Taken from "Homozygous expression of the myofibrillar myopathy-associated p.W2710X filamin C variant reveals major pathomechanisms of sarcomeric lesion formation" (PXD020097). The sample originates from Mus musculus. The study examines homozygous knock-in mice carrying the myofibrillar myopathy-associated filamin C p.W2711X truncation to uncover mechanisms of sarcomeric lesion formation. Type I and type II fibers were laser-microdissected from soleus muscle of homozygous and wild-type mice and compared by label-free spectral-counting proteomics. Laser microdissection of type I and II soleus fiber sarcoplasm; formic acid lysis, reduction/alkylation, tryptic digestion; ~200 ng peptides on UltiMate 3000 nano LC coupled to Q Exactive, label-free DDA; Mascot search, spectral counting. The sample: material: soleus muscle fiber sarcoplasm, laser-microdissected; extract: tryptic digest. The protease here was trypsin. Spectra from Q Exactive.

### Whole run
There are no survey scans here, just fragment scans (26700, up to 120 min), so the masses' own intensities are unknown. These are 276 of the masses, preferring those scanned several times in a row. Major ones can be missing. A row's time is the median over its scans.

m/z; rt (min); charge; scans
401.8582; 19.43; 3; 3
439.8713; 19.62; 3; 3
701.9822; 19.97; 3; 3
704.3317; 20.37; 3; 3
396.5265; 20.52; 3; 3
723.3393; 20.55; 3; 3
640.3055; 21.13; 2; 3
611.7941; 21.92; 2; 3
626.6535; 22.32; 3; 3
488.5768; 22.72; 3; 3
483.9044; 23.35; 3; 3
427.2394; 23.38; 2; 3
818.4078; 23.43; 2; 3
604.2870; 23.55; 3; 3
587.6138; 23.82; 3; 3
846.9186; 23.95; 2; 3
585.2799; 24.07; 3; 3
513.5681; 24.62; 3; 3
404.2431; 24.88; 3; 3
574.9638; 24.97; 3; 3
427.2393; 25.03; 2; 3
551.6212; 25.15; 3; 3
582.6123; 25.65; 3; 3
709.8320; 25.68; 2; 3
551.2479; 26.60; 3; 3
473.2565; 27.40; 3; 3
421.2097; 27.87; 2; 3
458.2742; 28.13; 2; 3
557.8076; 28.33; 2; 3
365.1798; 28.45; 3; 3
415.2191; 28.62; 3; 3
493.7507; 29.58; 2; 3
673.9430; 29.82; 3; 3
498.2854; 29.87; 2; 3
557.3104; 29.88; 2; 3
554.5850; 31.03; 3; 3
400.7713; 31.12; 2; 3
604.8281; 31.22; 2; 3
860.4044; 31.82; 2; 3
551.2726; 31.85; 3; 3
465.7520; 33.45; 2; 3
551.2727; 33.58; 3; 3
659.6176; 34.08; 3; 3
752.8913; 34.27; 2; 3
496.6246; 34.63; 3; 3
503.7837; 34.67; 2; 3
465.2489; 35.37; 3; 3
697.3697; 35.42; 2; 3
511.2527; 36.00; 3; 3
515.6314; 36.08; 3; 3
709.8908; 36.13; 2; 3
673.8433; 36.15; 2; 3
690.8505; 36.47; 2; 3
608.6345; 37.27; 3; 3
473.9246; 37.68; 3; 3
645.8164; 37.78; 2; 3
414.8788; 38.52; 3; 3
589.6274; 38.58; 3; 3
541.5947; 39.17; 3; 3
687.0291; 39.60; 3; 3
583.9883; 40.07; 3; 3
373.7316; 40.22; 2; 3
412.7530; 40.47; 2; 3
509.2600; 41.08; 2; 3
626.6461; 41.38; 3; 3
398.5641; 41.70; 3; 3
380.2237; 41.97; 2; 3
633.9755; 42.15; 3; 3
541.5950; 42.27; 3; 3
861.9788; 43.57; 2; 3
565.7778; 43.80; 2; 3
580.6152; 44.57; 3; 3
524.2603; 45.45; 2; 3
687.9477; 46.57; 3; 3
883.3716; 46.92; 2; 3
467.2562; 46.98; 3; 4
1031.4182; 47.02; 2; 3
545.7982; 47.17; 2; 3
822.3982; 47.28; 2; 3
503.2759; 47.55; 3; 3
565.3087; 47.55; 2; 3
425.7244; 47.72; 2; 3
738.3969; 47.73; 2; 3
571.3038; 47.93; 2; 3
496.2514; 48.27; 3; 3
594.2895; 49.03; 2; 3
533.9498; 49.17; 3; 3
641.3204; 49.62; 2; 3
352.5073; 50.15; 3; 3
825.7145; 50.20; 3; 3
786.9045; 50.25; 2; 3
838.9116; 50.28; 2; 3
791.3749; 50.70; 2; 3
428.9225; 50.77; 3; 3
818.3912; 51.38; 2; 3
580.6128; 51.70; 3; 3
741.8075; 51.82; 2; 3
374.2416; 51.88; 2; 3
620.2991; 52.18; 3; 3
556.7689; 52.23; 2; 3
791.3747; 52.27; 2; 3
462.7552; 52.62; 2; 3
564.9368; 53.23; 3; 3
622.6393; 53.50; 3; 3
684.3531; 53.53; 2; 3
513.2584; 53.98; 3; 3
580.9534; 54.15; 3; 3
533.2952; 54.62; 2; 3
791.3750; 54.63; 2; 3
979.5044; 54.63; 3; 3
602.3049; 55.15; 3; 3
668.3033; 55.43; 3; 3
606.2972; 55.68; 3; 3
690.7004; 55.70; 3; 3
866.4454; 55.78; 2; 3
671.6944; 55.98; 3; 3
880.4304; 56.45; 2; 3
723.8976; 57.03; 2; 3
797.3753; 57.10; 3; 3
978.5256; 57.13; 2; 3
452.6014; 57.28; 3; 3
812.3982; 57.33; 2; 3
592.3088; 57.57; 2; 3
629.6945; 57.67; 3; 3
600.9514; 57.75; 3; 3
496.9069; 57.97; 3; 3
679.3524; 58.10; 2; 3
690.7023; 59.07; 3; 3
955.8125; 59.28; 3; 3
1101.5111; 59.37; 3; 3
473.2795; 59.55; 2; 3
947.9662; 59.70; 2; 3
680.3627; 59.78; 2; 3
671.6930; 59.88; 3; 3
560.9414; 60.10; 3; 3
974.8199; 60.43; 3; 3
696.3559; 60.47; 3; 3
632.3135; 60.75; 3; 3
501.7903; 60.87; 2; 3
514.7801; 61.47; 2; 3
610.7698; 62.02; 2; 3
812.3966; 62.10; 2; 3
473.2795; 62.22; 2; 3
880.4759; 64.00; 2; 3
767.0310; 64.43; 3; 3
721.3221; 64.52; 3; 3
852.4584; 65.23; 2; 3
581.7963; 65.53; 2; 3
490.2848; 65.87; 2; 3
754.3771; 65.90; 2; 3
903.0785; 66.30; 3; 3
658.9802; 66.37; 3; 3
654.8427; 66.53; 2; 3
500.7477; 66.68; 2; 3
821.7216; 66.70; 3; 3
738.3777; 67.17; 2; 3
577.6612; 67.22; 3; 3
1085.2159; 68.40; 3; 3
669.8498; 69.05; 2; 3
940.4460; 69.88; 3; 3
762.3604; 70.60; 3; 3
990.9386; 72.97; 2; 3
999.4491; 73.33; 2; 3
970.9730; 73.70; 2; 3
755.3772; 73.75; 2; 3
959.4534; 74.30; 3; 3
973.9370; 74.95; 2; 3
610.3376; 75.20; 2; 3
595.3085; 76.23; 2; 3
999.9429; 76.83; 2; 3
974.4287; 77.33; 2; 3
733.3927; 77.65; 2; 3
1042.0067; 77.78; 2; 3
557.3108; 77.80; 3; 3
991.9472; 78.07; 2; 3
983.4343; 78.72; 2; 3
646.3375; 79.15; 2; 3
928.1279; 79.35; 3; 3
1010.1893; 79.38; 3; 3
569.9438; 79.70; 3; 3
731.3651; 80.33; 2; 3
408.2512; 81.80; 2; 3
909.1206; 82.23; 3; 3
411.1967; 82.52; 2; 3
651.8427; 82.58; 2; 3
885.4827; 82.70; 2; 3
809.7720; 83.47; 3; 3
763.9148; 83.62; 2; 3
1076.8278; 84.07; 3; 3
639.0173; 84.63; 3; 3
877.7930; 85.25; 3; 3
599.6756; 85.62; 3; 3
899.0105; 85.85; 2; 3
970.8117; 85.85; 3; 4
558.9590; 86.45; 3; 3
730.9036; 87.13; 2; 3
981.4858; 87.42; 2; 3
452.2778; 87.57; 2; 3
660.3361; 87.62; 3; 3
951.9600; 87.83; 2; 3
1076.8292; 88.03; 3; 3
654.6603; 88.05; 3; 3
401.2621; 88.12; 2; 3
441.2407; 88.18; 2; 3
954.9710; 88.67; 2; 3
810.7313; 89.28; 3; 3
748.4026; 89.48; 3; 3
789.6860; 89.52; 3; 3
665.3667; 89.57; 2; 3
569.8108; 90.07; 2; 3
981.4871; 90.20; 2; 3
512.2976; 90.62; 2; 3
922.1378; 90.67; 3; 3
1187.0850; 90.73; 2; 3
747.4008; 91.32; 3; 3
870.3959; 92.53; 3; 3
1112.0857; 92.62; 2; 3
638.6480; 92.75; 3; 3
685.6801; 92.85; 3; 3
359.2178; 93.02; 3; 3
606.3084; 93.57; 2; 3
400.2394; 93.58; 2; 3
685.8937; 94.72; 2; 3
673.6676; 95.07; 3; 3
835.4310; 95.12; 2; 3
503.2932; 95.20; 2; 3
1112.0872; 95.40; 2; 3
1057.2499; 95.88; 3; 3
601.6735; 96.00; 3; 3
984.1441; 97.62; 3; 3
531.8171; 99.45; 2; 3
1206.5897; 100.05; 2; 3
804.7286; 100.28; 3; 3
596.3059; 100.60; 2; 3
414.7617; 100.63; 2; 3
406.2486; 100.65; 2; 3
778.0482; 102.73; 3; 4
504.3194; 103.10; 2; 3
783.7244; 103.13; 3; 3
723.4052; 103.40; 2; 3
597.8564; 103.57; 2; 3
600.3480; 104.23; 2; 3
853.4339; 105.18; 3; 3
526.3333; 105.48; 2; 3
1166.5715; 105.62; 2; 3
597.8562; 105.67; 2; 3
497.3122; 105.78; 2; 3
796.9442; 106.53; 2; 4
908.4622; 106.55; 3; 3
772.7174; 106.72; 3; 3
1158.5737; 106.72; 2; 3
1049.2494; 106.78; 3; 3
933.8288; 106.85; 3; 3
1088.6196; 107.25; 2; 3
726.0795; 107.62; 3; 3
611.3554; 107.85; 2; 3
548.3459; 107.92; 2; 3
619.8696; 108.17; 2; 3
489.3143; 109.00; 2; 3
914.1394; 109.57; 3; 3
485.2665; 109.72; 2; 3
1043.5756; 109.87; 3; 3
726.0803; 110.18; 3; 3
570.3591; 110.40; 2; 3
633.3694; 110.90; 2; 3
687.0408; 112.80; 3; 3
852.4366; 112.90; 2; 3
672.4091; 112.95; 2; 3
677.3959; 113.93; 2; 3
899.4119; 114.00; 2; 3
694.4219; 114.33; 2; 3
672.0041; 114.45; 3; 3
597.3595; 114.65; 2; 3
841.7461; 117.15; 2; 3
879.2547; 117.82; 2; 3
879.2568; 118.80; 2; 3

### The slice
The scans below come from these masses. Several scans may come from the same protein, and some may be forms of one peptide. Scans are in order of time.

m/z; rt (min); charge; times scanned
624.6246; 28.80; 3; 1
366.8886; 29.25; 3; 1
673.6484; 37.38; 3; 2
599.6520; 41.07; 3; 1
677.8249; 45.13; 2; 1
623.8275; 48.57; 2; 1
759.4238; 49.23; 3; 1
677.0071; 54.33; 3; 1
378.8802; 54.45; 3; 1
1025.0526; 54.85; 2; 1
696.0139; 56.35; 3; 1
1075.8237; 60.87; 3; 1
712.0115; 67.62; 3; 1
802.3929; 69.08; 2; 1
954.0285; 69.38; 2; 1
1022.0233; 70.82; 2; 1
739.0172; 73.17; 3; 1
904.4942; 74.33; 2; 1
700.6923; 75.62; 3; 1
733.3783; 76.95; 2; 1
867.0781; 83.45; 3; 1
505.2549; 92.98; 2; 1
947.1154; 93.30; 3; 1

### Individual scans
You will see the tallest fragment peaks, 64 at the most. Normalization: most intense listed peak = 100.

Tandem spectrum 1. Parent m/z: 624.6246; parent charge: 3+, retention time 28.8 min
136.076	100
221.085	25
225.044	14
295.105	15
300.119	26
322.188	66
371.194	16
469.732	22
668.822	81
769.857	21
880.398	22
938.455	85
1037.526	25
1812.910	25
What it could be:
- IGYSDPSDVPDKH(cam)C(cam)PK | 30%
- IGYSDPSDVPDK(cam)HC(cam)PK | 5%
Too few site-determining ions to place the modification firmly.
Explained peaks (top candidate):
immonium Y 136.076
internal SDP 300.119
y_7²⁺ 469.732
y_11²⁺ 668.822
y_13²⁺ 769.857
y_7 938.455
y_8 1037.526

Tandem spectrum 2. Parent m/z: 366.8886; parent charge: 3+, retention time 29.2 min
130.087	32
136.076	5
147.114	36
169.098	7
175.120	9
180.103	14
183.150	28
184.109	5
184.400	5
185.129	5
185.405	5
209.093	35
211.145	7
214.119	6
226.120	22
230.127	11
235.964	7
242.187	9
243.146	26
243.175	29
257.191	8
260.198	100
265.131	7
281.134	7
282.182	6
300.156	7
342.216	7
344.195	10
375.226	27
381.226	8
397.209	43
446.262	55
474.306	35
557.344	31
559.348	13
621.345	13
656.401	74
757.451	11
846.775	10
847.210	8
What it could be:
- VNKTPIADLK | 99%
Explained peaks:
y_1-NH3 130.087
y_1 147.114
internal PI-CO 183.150
internal IA 185.129
internal PI 211.145
b_2 214.119
y_2-H2O 242.187
internal NK 243.146
y_2 260.198
internal PIA 282.182
internal IAD 300.156
b_3 342.216
internal NKT 344.195
y_3 375.226
internal PIAD 397.209
y_4 446.262
y_5 559.348
y_6 656.401
y_7 757.451

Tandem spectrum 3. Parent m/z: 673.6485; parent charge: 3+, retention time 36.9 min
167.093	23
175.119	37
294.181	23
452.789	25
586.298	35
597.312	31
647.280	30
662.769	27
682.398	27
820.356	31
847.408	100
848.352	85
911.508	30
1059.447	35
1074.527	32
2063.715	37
What it could be:
- RPDYDGGSPNLSYH(cam)VER | 30%
- RPDYDGGSPNLSYHVE(cam)R | 5%
Too few site-determining ions to place the modification firmly.
Explained peaks (top candidate):
y_1 175.119
y_9²⁺ 586.298
y_4 597.312
b_5 647.280
a_8 820.356
y_6 847.408
b_8 848.352
b_10 1059.447
y_8 1074.527

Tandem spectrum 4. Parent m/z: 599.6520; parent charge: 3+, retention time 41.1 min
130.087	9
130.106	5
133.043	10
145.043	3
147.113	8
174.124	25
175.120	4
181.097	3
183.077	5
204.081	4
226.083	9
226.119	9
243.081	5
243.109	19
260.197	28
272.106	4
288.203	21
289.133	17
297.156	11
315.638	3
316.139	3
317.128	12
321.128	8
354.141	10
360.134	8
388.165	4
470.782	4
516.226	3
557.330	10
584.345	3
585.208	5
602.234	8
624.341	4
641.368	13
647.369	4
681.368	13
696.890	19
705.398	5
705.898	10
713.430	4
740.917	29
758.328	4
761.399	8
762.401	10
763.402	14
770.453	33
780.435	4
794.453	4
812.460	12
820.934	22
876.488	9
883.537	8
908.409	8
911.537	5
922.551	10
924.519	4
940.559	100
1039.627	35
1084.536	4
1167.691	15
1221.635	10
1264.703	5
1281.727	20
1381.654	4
What it could be:
- (cam)-VC(cam)AQNQVGIGRPAELK | 85%
Explained peaks:
y_1-NH3 130.087
immonium C(cam) 133.043
y_1 147.113
internal QN 243.109
y_2 260.197
a_2 289.133
b_2 317.128
internal C(cam)AQ 360.134
b_3 388.165
y_9²⁺ 470.782
b_4 516.226
y_5 557.330
y_11²⁺ 584.345
y_12²⁺ 641.368
y_13-NH3²⁺ 696.890
y_13²⁺ 705.398
y_6 713.430
y_14²⁺ 740.917
b_6 758.328
y_7 770.453
y_15²⁺ 820.934
y_8 883.537
y_9-H2O 922.551
y_9 940.559
y_10 1039.627
y_11 1167.691
y_12-NH3 1264.703
y_12 1281.727

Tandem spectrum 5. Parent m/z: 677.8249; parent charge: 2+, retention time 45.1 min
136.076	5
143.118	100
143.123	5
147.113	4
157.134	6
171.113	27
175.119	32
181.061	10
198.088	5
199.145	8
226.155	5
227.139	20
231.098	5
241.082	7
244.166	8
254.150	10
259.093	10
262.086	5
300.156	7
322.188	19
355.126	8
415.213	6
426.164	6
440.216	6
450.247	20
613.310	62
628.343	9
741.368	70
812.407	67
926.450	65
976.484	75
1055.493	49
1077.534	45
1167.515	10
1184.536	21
What it could be:
- GLEENAQYQFR | 99%
Explained peaks:
immonium Y 136.076
a_2 143.118
b_2 171.113
y_1 175.119
internal EE-CO 231.098
internal EE-H2O 241.082
internal EE 259.093
b_3 300.156
y_2 322.188
y_3 450.247
y_4 613.310
y_5 741.368
y_6 812.407
y_7 926.450
y_8 1055.493
y_9-NH3 1167.515
y_9 1184.536

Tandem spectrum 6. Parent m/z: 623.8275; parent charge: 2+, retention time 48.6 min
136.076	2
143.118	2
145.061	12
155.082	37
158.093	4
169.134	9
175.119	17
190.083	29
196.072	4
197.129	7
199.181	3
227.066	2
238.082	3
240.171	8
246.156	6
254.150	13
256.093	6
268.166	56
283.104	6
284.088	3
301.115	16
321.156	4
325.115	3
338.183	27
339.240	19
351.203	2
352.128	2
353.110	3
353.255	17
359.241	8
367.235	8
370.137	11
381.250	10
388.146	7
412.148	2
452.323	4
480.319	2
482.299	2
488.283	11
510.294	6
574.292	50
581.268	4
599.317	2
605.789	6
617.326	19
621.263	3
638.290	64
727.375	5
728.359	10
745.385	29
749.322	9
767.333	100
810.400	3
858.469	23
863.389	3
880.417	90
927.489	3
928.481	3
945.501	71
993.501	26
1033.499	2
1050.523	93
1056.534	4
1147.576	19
What it could be:
- VPGLIEGNEYR | 99%
Explained peaks:
immonium Y 136.076
internal PG 155.082
y_1-NH3 158.093
a_2 169.134
y_1 175.119
b_2 197.129
b_3 254.150
internal PGL 268.166
internal EGN-H2O 283.104
internal EGN 301.115
y_2-NH3 321.156
y_2 338.183
a_4 339.240
b_4 367.235
internal PGLI 381.250
a_5 452.323
b_5 480.319
internal PGLIE 510.294
y_10²⁺ 574.292
y_4 581.268
y_5-NH3 621.263
y_5 638.290
y_6-H2O 749.322
y_6 767.333
y_7-NH3 863.389
y_7 880.417
y_8 993.501
y_9-NH3 1033.499
y_9 1050.523
y_10 1147.576

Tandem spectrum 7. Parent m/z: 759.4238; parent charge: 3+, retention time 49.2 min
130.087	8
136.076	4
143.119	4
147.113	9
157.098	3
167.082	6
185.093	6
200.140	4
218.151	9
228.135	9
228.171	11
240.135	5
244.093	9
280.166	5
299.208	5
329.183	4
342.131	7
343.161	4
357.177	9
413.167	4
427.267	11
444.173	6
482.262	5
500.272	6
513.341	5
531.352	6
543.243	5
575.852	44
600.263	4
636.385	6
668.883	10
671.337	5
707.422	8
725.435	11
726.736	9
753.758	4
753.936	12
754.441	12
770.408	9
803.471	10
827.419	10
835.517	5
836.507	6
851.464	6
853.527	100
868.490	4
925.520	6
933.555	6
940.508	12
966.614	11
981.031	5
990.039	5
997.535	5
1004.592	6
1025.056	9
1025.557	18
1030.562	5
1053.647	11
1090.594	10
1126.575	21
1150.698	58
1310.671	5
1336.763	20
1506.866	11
What it could be:
- VKAENEVGIGEPSLPSRPVVAK | 99%
Explained peaks:
y_1-NH3 130.087
y_1 147.113
internal VG 157.098
internal PS-H2O 167.082
internal PS 185.093
y_2-H2O 200.140
y_2 218.151
internal GIG 228.135
b_2 228.171
internal EN 244.093
b_3 299.208
internal KAE 329.183
internal NEV 343.161
internal GIGE 357.177
y_8²⁺ 427.267
internal AENE 444.173
internal PSLPS 482.262
y_5 513.341
y_11²⁺ 575.852
internal PSRPVV 636.385
y_13²⁺ 668.883
b_6 671.337
p-NH3³⁺ 753.758
y_15²⁺ 753.936
y_15²⁺+i 754.441
b_7 770.408
y_16²⁺ 803.471
y_8-H2O 835.517
y_8-NH3 836.507
y_8 853.527
b_9 940.508
y_9 966.614
y_19-NH3²⁺ 981.031
b_10 997.535
y_20²⁺ 1025.056
y_20²⁺+i 1025.557
y_10 1053.647
b_11 1126.575
y_11 1150.698
b_13 1310.671
y_13 1336.763
y_15 1506.866

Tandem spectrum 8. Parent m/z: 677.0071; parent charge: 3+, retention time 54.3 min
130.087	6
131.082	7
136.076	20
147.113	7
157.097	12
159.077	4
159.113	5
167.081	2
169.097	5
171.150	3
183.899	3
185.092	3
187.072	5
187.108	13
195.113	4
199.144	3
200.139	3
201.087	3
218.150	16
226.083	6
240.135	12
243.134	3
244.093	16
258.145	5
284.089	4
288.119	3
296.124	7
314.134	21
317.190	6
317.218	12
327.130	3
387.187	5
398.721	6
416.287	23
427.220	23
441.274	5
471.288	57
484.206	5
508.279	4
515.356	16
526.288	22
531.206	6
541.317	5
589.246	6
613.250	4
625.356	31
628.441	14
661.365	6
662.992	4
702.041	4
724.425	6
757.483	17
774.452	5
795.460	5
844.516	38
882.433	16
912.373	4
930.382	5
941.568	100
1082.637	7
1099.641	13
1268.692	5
What it could be:
- VSAENENGEGTPSEIVVVAK | 99%
Explained peaks:
y_1-NH3 130.087
internal SA-CO 131.082
y_1 147.113
internal PS-CO 157.097
internal SA 159.077
y_3²⁺ 159.113
internal PS-H2O 167.081
b_2-H2O 169.097
internal VV-CO 171.150
internal PS 185.092
internal GE 187.072
b_2 187.108
internal VV 199.144
y_2-H2O 200.139
internal AE 201.087
y_2 218.150
internal EN-H2O 226.083
b_3-H2O 240.135
internal EI 243.134
internal EN 244.093
b_3 258.145
internal SAE 288.119
internal PSE-H2O 296.124
internal PSE 314.134
y_3 317.218
b_4 387.187
y_4 416.287
internal PSEI 427.220
internal EIVV 441.274
y_9²⁺ 471.288
b_5-NH3 484.206
y_5 515.356
internal PSEIV 526.288
y_11-H2O²⁺ 541.317
b_6-NH3 613.250
internal PSEIVV 625.356
y_6 628.441
y_7 757.483
y_8 844.516
b_9-H2O 912.373
b_9 930.382
y_9 941.568
y_11 1099.641

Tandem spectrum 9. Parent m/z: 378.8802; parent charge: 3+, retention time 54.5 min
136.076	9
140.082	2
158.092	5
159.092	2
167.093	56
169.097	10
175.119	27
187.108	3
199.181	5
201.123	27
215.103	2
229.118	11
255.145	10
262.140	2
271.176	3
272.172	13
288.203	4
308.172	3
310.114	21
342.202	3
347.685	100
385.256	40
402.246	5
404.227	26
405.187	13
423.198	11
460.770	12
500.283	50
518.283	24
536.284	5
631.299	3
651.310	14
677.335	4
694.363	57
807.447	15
What it could be:
- VDLIH(cam)DLPR | 75%
Explained peaks:
y_1-NH3 158.092
y_1 175.119
a_2 187.108
internal DL-CO 201.123
b_2 215.103
internal DL 229.118
y_2-NH3 255.145
y_2 272.172
internal IH(cam) 308.172
internal H(cam)D 310.114
internal DLI 342.202
y_5²⁺ 347.685
y_3 385.256
y_6²⁺ 404.227
internal IH(cam)D 423.198
y_7²⁺ 460.770
y_4 500.283
y_8²⁺ 518.283
internal DLIH(cam) 536.284
y_5-NH3 677.335
y_5 694.363
y_6 807.447

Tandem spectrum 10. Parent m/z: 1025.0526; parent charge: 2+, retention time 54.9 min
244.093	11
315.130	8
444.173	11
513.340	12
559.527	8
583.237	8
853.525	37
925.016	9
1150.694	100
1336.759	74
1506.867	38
Relative to scan 7, this peptide measures about 227.16 Da lighter. The peaks in common include that scan's y_5, y_8, y_11, y_13 and y_15. Shifted by that mass: that scan's b_6 to 444.173 (b_4 here).
What it could be:
- AENEVGIGEPSLPSRPVVAK | 90%
Explained peaks:
internal EN 244.093
b_3 315.130
b_4 444.173
y_5 513.340
b_6-NH3 583.237
y_8 853.525
y_18²⁺ 925.016
y_11 1150.694
y_13 1336.759
y_15 1506.867

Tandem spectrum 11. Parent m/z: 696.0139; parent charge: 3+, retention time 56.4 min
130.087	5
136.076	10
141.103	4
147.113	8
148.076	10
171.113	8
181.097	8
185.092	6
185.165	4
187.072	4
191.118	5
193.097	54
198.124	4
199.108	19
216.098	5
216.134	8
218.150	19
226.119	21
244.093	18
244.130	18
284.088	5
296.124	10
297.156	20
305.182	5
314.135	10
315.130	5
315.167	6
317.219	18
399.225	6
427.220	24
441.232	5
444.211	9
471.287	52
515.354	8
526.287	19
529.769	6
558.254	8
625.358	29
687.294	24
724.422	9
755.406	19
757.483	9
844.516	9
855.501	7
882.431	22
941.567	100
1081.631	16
Relative to scan 8, the neutral mass is about 57.02 Da heavier. Recurring here: scan 8's y_1, y_2, y_3, y_5, y_7, y_8, y_9 and y_9²⁺. Shifted by that mass: scan 8's b_2 to 244.130, b_3 to 315.167, b_4 to 444.211.
What it could be:
- (cam)-VSAENENGEGTPSEIVVVAK | 75%
Explained peaks:
y_1-NH3 130.087
y_1 147.113
internal VA 171.113
internal TP-H2O 181.097
internal PS 185.092
internal GE 187.072
internal TP 199.108
internal EN-CO 216.098
a_2 216.134
y_2 218.150
b_2-H2O 226.119
internal EN 244.093
b_2 244.130
internal PSE-H2O 296.124
b_3-H2O 297.156
internal PSE 314.135
internal AEN 315.130
b_3 315.167
y_3 317.219
internal PSEI 427.220
b_4 444.211
y_9²⁺ 471.287
y_5 515.354
internal PSEIV 526.287
b_5 558.254
internal PSEIVV 625.358
b_6 687.294
y_7 757.483
y_8 844.516
y_9 941.567
y_11-H2O 1081.631

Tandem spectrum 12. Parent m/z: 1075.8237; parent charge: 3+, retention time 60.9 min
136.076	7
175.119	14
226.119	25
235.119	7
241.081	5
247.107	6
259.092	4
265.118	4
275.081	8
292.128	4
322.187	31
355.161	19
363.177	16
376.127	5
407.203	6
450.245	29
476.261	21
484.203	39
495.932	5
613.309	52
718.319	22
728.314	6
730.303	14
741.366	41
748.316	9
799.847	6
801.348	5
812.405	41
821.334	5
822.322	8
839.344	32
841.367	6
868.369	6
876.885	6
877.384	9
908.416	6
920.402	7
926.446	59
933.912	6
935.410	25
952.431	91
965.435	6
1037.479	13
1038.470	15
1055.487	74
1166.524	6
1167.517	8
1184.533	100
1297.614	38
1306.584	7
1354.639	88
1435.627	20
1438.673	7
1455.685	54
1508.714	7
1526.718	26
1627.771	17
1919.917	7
Compared with scan 5, the neutral mass is about 1870.81 Da heavier. The peaks in common include that scan's y_2, y_3, y_4, y_5, y_6, y_7, y_8 and y_9.
What it could be:
- C(cam)NTTPHQIPQEEYTATGLEENAQYQFR | 99%
Explained peaks:
immonium Y 136.076
y_1 175.119
internal PQ 226.119
internal PH 235.119
internal EE-H2O 241.081
internal YT-H2O 247.107
internal EE 259.092
internal YT 265.118
b_2 275.081
internal QY 292.128
y_2 322.187
internal PQE 355.161
internal PHQ 363.177
b_3 376.127
y_3 450.245
internal PHQI 476.261
internal PQEE 484.203
y_4 613.309
b_12²⁺ 718.319
y_5 741.366
internal PQEEYT 748.316
b_13²⁺ 799.847
y_6 812.405
b_7-H2O 821.334
b_7-NH3 822.322
b_7 839.344
b_14-H2O²⁺ 841.367
b_15-H2O²⁺ 876.885
b_15-NH3²⁺ 877.384
y_7 926.446
b_8-NH3 935.410
b_8 952.431
y_8-H2O 1037.479
y_8-NH3 1038.470
y_8 1055.487
y_9-H2O 1166.524
y_9-H2O+i 1167.517
y_9 1184.533
y_10 1297.614
b_11 1306.584
y_11 1354.639
b_12 1435.627
y_12 1455.685
y_13-H2O 1508.714
y_13 1526.718
y_14 1627.771

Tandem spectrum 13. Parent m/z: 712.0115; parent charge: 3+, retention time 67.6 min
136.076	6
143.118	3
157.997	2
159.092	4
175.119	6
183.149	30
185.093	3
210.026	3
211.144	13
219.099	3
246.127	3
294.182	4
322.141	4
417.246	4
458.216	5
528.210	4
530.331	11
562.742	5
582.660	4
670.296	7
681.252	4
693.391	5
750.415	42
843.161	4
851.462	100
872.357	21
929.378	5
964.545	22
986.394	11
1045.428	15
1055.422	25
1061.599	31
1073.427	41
What it could be:
- WDRPDSDGGSPITGYLIER | 99%
Explained peaks:
immonium Y 136.076
immonium W 159.092
y_1 175.119
internal PI-CO 183.149
internal SP 185.093
internal PI 211.144
internal TGY 322.141
y_3 417.246
b_3 458.216
b_10-H2O²⁺ 528.210
y_4 530.331
b_5 670.296
y_5 693.391
y_6 750.415
y_7 851.462
b_7 872.357
b_8 929.378
y_8 964.545
b_9 986.394
a_10 1045.428
b_10-H2O 1055.422
y_9 1061.599
b_10 1073.427

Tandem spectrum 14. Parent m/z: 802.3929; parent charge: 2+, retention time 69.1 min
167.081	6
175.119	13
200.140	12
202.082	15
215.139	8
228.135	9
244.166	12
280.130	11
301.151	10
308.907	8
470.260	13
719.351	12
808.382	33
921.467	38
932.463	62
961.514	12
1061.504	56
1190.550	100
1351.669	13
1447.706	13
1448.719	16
What it could be:
- VSNLEEGK(fo)SYFFR | 90%
Explained peaks:
y_1 175.119
internal NL-CO 200.140
internal SN 202.082
internal NL 228.135
b_3 301.151
y_5 719.351
y_7 932.463
y_8 1061.504
y_9 1190.550

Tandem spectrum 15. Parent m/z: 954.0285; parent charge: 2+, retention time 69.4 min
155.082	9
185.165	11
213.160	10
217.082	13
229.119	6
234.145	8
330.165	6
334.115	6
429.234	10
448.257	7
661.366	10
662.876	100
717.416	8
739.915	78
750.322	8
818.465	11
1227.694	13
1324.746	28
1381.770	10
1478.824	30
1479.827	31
What it could be:
- VLDTPGPPVNVTVK(fo)EVSK | 40%
Explained peaks:
internal PG 155.082
a_2 185.165
b_2 213.160
internal DT 217.082
internal LD 229.119
y_2 234.145
internal LDT 330.165
b_4 429.234
internal PGPPV 448.257
y_12²⁺ 662.876
y_6 717.416
y_14²⁺ 739.915
y_7 818.465
y_11 1227.694
y_12 1324.746
y_13 1381.770
y_14 1478.824
y_14+i 1479.827

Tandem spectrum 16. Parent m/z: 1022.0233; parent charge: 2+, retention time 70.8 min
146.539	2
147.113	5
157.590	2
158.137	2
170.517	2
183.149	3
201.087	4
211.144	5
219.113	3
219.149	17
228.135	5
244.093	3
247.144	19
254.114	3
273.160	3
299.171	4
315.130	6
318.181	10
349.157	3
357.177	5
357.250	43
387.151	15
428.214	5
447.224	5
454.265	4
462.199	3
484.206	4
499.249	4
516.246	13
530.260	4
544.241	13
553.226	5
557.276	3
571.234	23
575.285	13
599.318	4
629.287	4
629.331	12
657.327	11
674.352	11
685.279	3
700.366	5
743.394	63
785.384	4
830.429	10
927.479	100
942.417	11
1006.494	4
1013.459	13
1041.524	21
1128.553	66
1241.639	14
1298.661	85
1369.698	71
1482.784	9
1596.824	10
What it could be:
- VFAENLAGLSNPSPSSDPIK | 99%
Explained peaks:
y_1 147.113
internal PI-CO 183.149
internal AE 201.087
internal PI 211.144
internal FA 219.113
a_2 219.149
internal NL 228.135
internal EN 244.093
b_2 247.144
internal NLA 299.171
internal AEN 315.130
b_3 318.181
internal ENL 357.177
y_3 357.250
internal PSSD 387.151
internal AENL 428.214
b_4 447.224
y_4-H2O 454.265
internal FAEN 462.199
internal PSSDP 484.206
b_5-NH3 544.241
internal PSPSSD 571.234
b_6-NH3 657.327
b_6 674.352
y_7 743.394
b_8-NH3 785.384
y_8 830.429
y_9 927.479
y_10 1041.524
y_11 1128.553
y_12 1241.639
y_13 1298.661
y_14 1369.698
y_15 1482.784
y_16 1596.824

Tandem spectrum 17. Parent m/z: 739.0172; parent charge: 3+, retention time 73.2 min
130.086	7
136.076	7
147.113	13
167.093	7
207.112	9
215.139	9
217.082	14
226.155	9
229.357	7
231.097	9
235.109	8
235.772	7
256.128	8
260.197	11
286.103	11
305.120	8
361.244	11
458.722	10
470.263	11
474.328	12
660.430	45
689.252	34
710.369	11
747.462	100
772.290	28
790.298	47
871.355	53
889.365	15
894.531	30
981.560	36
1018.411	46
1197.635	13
What it could be:
- TDDH(cam)YTVETDSFSSVLTIK | 55%
- (cam)-TDDHYTVETDSFSSVLTIK | 10%
- TDD(cam)HYTVETDSFSSVLTIK | 10%
Too few site-determining ions to place the modification firmly.
Explained peaks (top candidate):
y_1-NH3 130.086
immonium Y 136.076
y_1 147.113
internal SF-CO 207.112
internal LT 215.139
b_2 217.082
internal ET 231.097
internal SF 235.109
y_2 260.197
y_3 361.244
y_4 474.328
y_6 660.430
b_5 689.252
y_7 747.462
b_6-H2O 772.290
b_6 790.298
b_15²⁺ 871.355
b_7 889.365
y_8 894.531
y_9 981.560
b_8 1018.411
y_11 1197.635

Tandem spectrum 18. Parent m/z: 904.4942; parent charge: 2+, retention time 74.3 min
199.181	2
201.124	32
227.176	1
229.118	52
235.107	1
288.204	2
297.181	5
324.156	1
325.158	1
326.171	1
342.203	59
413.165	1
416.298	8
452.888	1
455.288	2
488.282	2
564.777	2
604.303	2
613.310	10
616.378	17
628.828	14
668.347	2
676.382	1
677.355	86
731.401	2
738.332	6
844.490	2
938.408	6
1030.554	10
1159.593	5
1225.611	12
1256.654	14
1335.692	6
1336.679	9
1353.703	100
What it could be:
- DILIPPEGELDAELRK | 99%
Explained peaks:
internal IL-CO 199.181
a_2 201.124
internal IL 227.176
b_2 229.118
internal PPE 324.156
b_3 342.203
internal PEGE 413.165
y_3 416.298
b_4 455.288
y_5 616.378
y_11²⁺ 628.828
y_12-H2O²⁺ 668.347
y_12²⁺ 677.355
y_6 731.401
y_7 844.490
y_9 1030.554
y_10 1159.593
y_11 1256.654
y_12-H2O 1335.692
y_12-NH3 1336.679
y_12 1353.703

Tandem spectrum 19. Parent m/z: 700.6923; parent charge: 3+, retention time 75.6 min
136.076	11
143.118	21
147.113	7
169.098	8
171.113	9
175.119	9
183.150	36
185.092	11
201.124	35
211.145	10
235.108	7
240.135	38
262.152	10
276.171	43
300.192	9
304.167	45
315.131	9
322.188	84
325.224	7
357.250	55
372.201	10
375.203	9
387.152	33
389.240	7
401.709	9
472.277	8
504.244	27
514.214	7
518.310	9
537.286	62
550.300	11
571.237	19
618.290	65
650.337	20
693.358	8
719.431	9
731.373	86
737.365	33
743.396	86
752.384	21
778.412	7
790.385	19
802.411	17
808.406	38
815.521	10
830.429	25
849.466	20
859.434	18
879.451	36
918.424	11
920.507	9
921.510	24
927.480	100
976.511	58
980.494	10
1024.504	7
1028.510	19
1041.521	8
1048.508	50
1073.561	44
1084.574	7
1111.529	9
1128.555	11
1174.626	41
Against scan 16, the neutral mass is about 57.02 Da heavier. Recurring here: scan 16's y_1, y_3, y_7, y_8, y_9, y_10 and y_11. Moved by the same mass: scan 16's b_2 to 304.167, b_3 to 375.203, b_4 to 504.244, b_6 to 731.373.
What it could be:
- (cam)-VFAENLAGLSNPSPSSDPIK | 75%
Explained peaks:
y_1 147.113
a_2 276.171
b_2 304.167
internal AEN 315.131
y_3 357.250
y_7²⁺ 372.201
b_3 375.203
internal PSSD 387.152
y_4 472.277
b_4 504.244
internal PSPSSD 571.237
b_5 618.290
b_6 731.373
y_7 743.396
b_7 802.411
y_8 830.429
b_8 859.434
y_9 927.480
y_10-NH3 1024.504
y_10 1041.521
y_11-NH3 1111.529
y_11 1128.555

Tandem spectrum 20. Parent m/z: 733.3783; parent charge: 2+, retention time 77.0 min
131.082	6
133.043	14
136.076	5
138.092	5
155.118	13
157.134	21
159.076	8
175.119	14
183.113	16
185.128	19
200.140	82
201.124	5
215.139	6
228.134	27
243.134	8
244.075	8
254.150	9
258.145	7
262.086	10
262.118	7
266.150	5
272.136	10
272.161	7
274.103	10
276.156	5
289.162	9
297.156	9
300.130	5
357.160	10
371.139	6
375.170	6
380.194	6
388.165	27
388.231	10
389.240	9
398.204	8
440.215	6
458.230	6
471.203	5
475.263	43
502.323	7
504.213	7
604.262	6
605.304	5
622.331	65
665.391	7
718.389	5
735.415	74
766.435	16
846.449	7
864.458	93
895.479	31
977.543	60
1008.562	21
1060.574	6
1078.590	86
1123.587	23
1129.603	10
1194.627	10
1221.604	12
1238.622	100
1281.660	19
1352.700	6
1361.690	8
What it could be:
- NLC(cam)TLELFSVNR | 99%
Explained peaks:
immonium C(cam) 133.043
y_1 175.119
a_2 200.140
internal TL 215.139
b_2 228.134
internal LE 243.134
internal C(cam)T-H2O 244.075
internal C(cam)T 262.086
y_2-NH3 272.136
y_2 289.162
internal LC(cam)T-H2O 357.160
b_3-NH3 371.139
internal LC(cam)T 375.170
b_3 388.165
y_3 388.231
b_4-H2O 471.203
y_4 475.263
internal C(cam)TLE 504.213
y_5-NH3 605.304
y_5 622.331
y_6-NH3 718.389
y_6 735.415
y_7-H2O 846.449
y_7 864.458
y_8 977.543
y_9-H2O 1060.574
y_9 1078.590
y_10-NH3 1221.604
y_10 1238.622
Probable co-eluting peptide: LASADIETYLLEK (2+), giving b_2 185.128, b_3 272.161, y_2 276.156, y_3 389.240, y_4 502.323, y_5 665.391, y_6 766.435, y_7 895.479, y_8 1008.562, y_9 1123.587, y_10 1194.627, y_11 1281.660, y_12 1352.700

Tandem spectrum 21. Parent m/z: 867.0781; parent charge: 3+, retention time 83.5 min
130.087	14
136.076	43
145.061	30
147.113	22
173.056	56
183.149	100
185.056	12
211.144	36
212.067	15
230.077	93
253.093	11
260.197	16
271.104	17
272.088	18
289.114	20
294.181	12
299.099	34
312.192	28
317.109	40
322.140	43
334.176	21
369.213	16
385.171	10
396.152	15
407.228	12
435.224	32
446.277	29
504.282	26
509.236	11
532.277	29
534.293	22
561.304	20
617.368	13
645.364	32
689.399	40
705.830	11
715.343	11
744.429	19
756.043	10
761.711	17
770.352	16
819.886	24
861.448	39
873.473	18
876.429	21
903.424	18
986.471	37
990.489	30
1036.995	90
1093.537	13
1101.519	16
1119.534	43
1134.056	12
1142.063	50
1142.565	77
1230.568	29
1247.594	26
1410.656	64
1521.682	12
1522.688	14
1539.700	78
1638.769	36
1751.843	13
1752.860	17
What it could be:
- DGGSPITGYLVEYQEEGDKDWIK | 99%
Explained peaks:
y_1-NH3 130.087
immonium Y 136.076
a_2 145.061
y_1 147.113
b_2 173.056
internal PI-CO 183.149
internal PI 211.144
b_3-H2O 212.067
b_3 230.077
y_2 260.197
a_4 289.114
internal PIT-H2O 294.181
b_4-H2O 299.099
internal PIT 312.192
b_4 317.109
internal TGY 322.140
internal GYL 334.176
internal PITG 369.213
b_5-H2O 396.152
internal ITGY 435.224
y_3 446.277
b_6-H2O 509.236
internal PITGY 532.277
y_4 561.304
internal PITGYL 645.364
y_5 689.399
y_11²⁺ 705.830
y_12²⁺ 770.352
y_13²⁺ 819.886
y_7 861.448
y_14²⁺ 876.429
y_16²⁺ 986.471
y_8 990.489
y_17²⁺ 1036.995
y_18²⁺ 1093.537
y_9-H2O 1101.519
y_9 1119.534
y_19²⁺ 1142.063
y_19²⁺+i 1142.565
y_10-NH3 1230.568
y_10 1247.594
y_11 1410.656
y_12-H2O 1521.682
y_12-H2O+i 1522.688
y_12 1539.700
y_13 1638.769
y_14 1751.843
y_14+i 1752.860

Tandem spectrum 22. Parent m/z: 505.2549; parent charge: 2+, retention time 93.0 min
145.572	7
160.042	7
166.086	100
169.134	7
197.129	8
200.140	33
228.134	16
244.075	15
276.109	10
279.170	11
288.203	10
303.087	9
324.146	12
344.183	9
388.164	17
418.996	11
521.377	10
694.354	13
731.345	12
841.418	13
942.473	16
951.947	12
Relative to scan 20, this peptide measures about 456.25 Da lighter. Shared peaks include that scan's b_2 and b_3. Moved by the same mass: that scan's y_5 to 166.086 (y_1 here), y_6 to 279.170 (y_2 here).
What it could be:
- NLC(cam)TLELF | 95%
Explained peaks:
y_1 166.086
a_2 200.140
b_2 228.134
y_2 279.170
internal TLE 344.183
b_3 388.164
b_6 731.345

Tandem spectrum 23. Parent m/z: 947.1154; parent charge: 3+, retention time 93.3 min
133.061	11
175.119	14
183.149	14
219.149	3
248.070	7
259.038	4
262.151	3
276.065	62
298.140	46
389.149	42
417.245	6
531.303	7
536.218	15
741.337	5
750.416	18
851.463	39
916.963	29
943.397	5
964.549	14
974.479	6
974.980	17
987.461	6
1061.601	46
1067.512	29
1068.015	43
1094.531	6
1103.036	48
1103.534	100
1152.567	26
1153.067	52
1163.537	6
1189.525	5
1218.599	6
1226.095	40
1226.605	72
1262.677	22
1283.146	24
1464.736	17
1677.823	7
Relative to scan 13, the neutral mass is about 705.31 Da heavier. Shared peaks include scan 13's y_1, y_3, y_6, y_7, y_8 and y_9. Shifted by that mass: that scan's b_3 to 1163.537 (b_9 here).
What it could be:
- DC(cam)IFVAWDRPDSDGGSPITGYLIER | 99%
Explained peaks:
y_1 175.119
a_2 248.070
b_2 276.065
b_3 389.149
y_3 417.245
y_9²⁺ 531.303
b_4 536.218
y_6 750.416
y_7 851.463
y_17²⁺ 916.963
y_8 964.549
y_18²⁺ 974.479
y_9 1061.601
y_19²⁺ 1067.512
y_19²⁺+i 1068.015
y_20²⁺ 1103.036
y_20²⁺+i 1103.534
y_21²⁺ 1152.567
y_21²⁺+i 1153.067
b_9 1163.537
y_22²⁺ 1226.095
y_22²⁺+i 1226.605
y_12 1262.677
y_14 1464.736

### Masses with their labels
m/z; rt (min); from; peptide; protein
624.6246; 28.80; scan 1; IGYSDPSDVPDKH(cam)C(cam)PK (only a guess); Ttn, if the peptide is right
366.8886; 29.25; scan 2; VNKTPIADLK; Ttn
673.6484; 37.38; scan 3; RPDYDGGSPNLSYH(cam)VER (only a guess); Ttn, if the peptide is right
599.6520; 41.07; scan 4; (cam)-VC(cam)AQNQVGIGRPAELK; Ttn
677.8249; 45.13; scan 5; GLEENAQYQFR; Ttn
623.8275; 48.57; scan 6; VPGLIEGNEYR; Ttn
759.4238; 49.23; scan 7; VKAENEVGIGEPSLPSRPVVAK; Ttn
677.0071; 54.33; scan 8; VSAENENGEGTPSEIVVVAK; Ttn
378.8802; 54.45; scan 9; VDLIH(cam)DLPR (uncertain); Ttn, if the peptide is right
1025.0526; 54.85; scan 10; AENEVGIGEPSLPSRPVVAK; Ttn
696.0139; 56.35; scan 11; (cam)-VSAENENGEGTPSEIVVVAK (uncertain); Ttn, if the peptide is right
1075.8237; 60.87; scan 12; C(cam)NTTPHQIPQEEYTATGLEENAQYQFR; Ttn
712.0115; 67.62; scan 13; WDRPDSDGGSPITGYLIER; Ttn
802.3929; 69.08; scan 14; VSNLEEGK(fo)SYFFR; Ttn
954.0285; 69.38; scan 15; VLDTPGPPVNVTVK(fo)EVSK (only a guess); Ttn, if the peptide is right
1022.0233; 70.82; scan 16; VFAENLAGLSNPSPSSDPIK; Ttn
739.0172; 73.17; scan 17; TDDH(cam)YTVETDSFSSVLTIK (uncertain); Ttn, if the peptide is right
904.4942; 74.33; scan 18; DILIPPEGELDAELRK; Ttn
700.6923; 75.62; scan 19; (cam)-VFAENLAGLSNPSPSSDPIK (uncertain); Ttn, if the peptide is right
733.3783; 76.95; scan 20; NLC(cam)TLELFSVNR; Ttn
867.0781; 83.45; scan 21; DGGSPITGYLVEYQEEGDKDWIK; Ttn
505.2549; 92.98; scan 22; NLC(cam)TLELF; Ttn
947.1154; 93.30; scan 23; DC(cam)IFVAWDRPDSDGGSPITGYLIER; Ttn

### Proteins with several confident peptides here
- Scans 2, 4, 5, 6, 7, 8, 10, 12, 13, 14, 16, 18, 20, 21, 22 and 23: 16 peptides of Titin (Ttn, A2ASS6). These scans cover residues 19225-19247, 19541-19550, 19566-19585, 19655-19665, 20259-20280, 20366-20381, 20895-20919, 21028-21054, 21138-21149, 21475-21490, 21636-21648 and 21744-21763 of its 35213 residues. Scans 1, 3, 9, 11, 15, 17 and 19 may belong here too.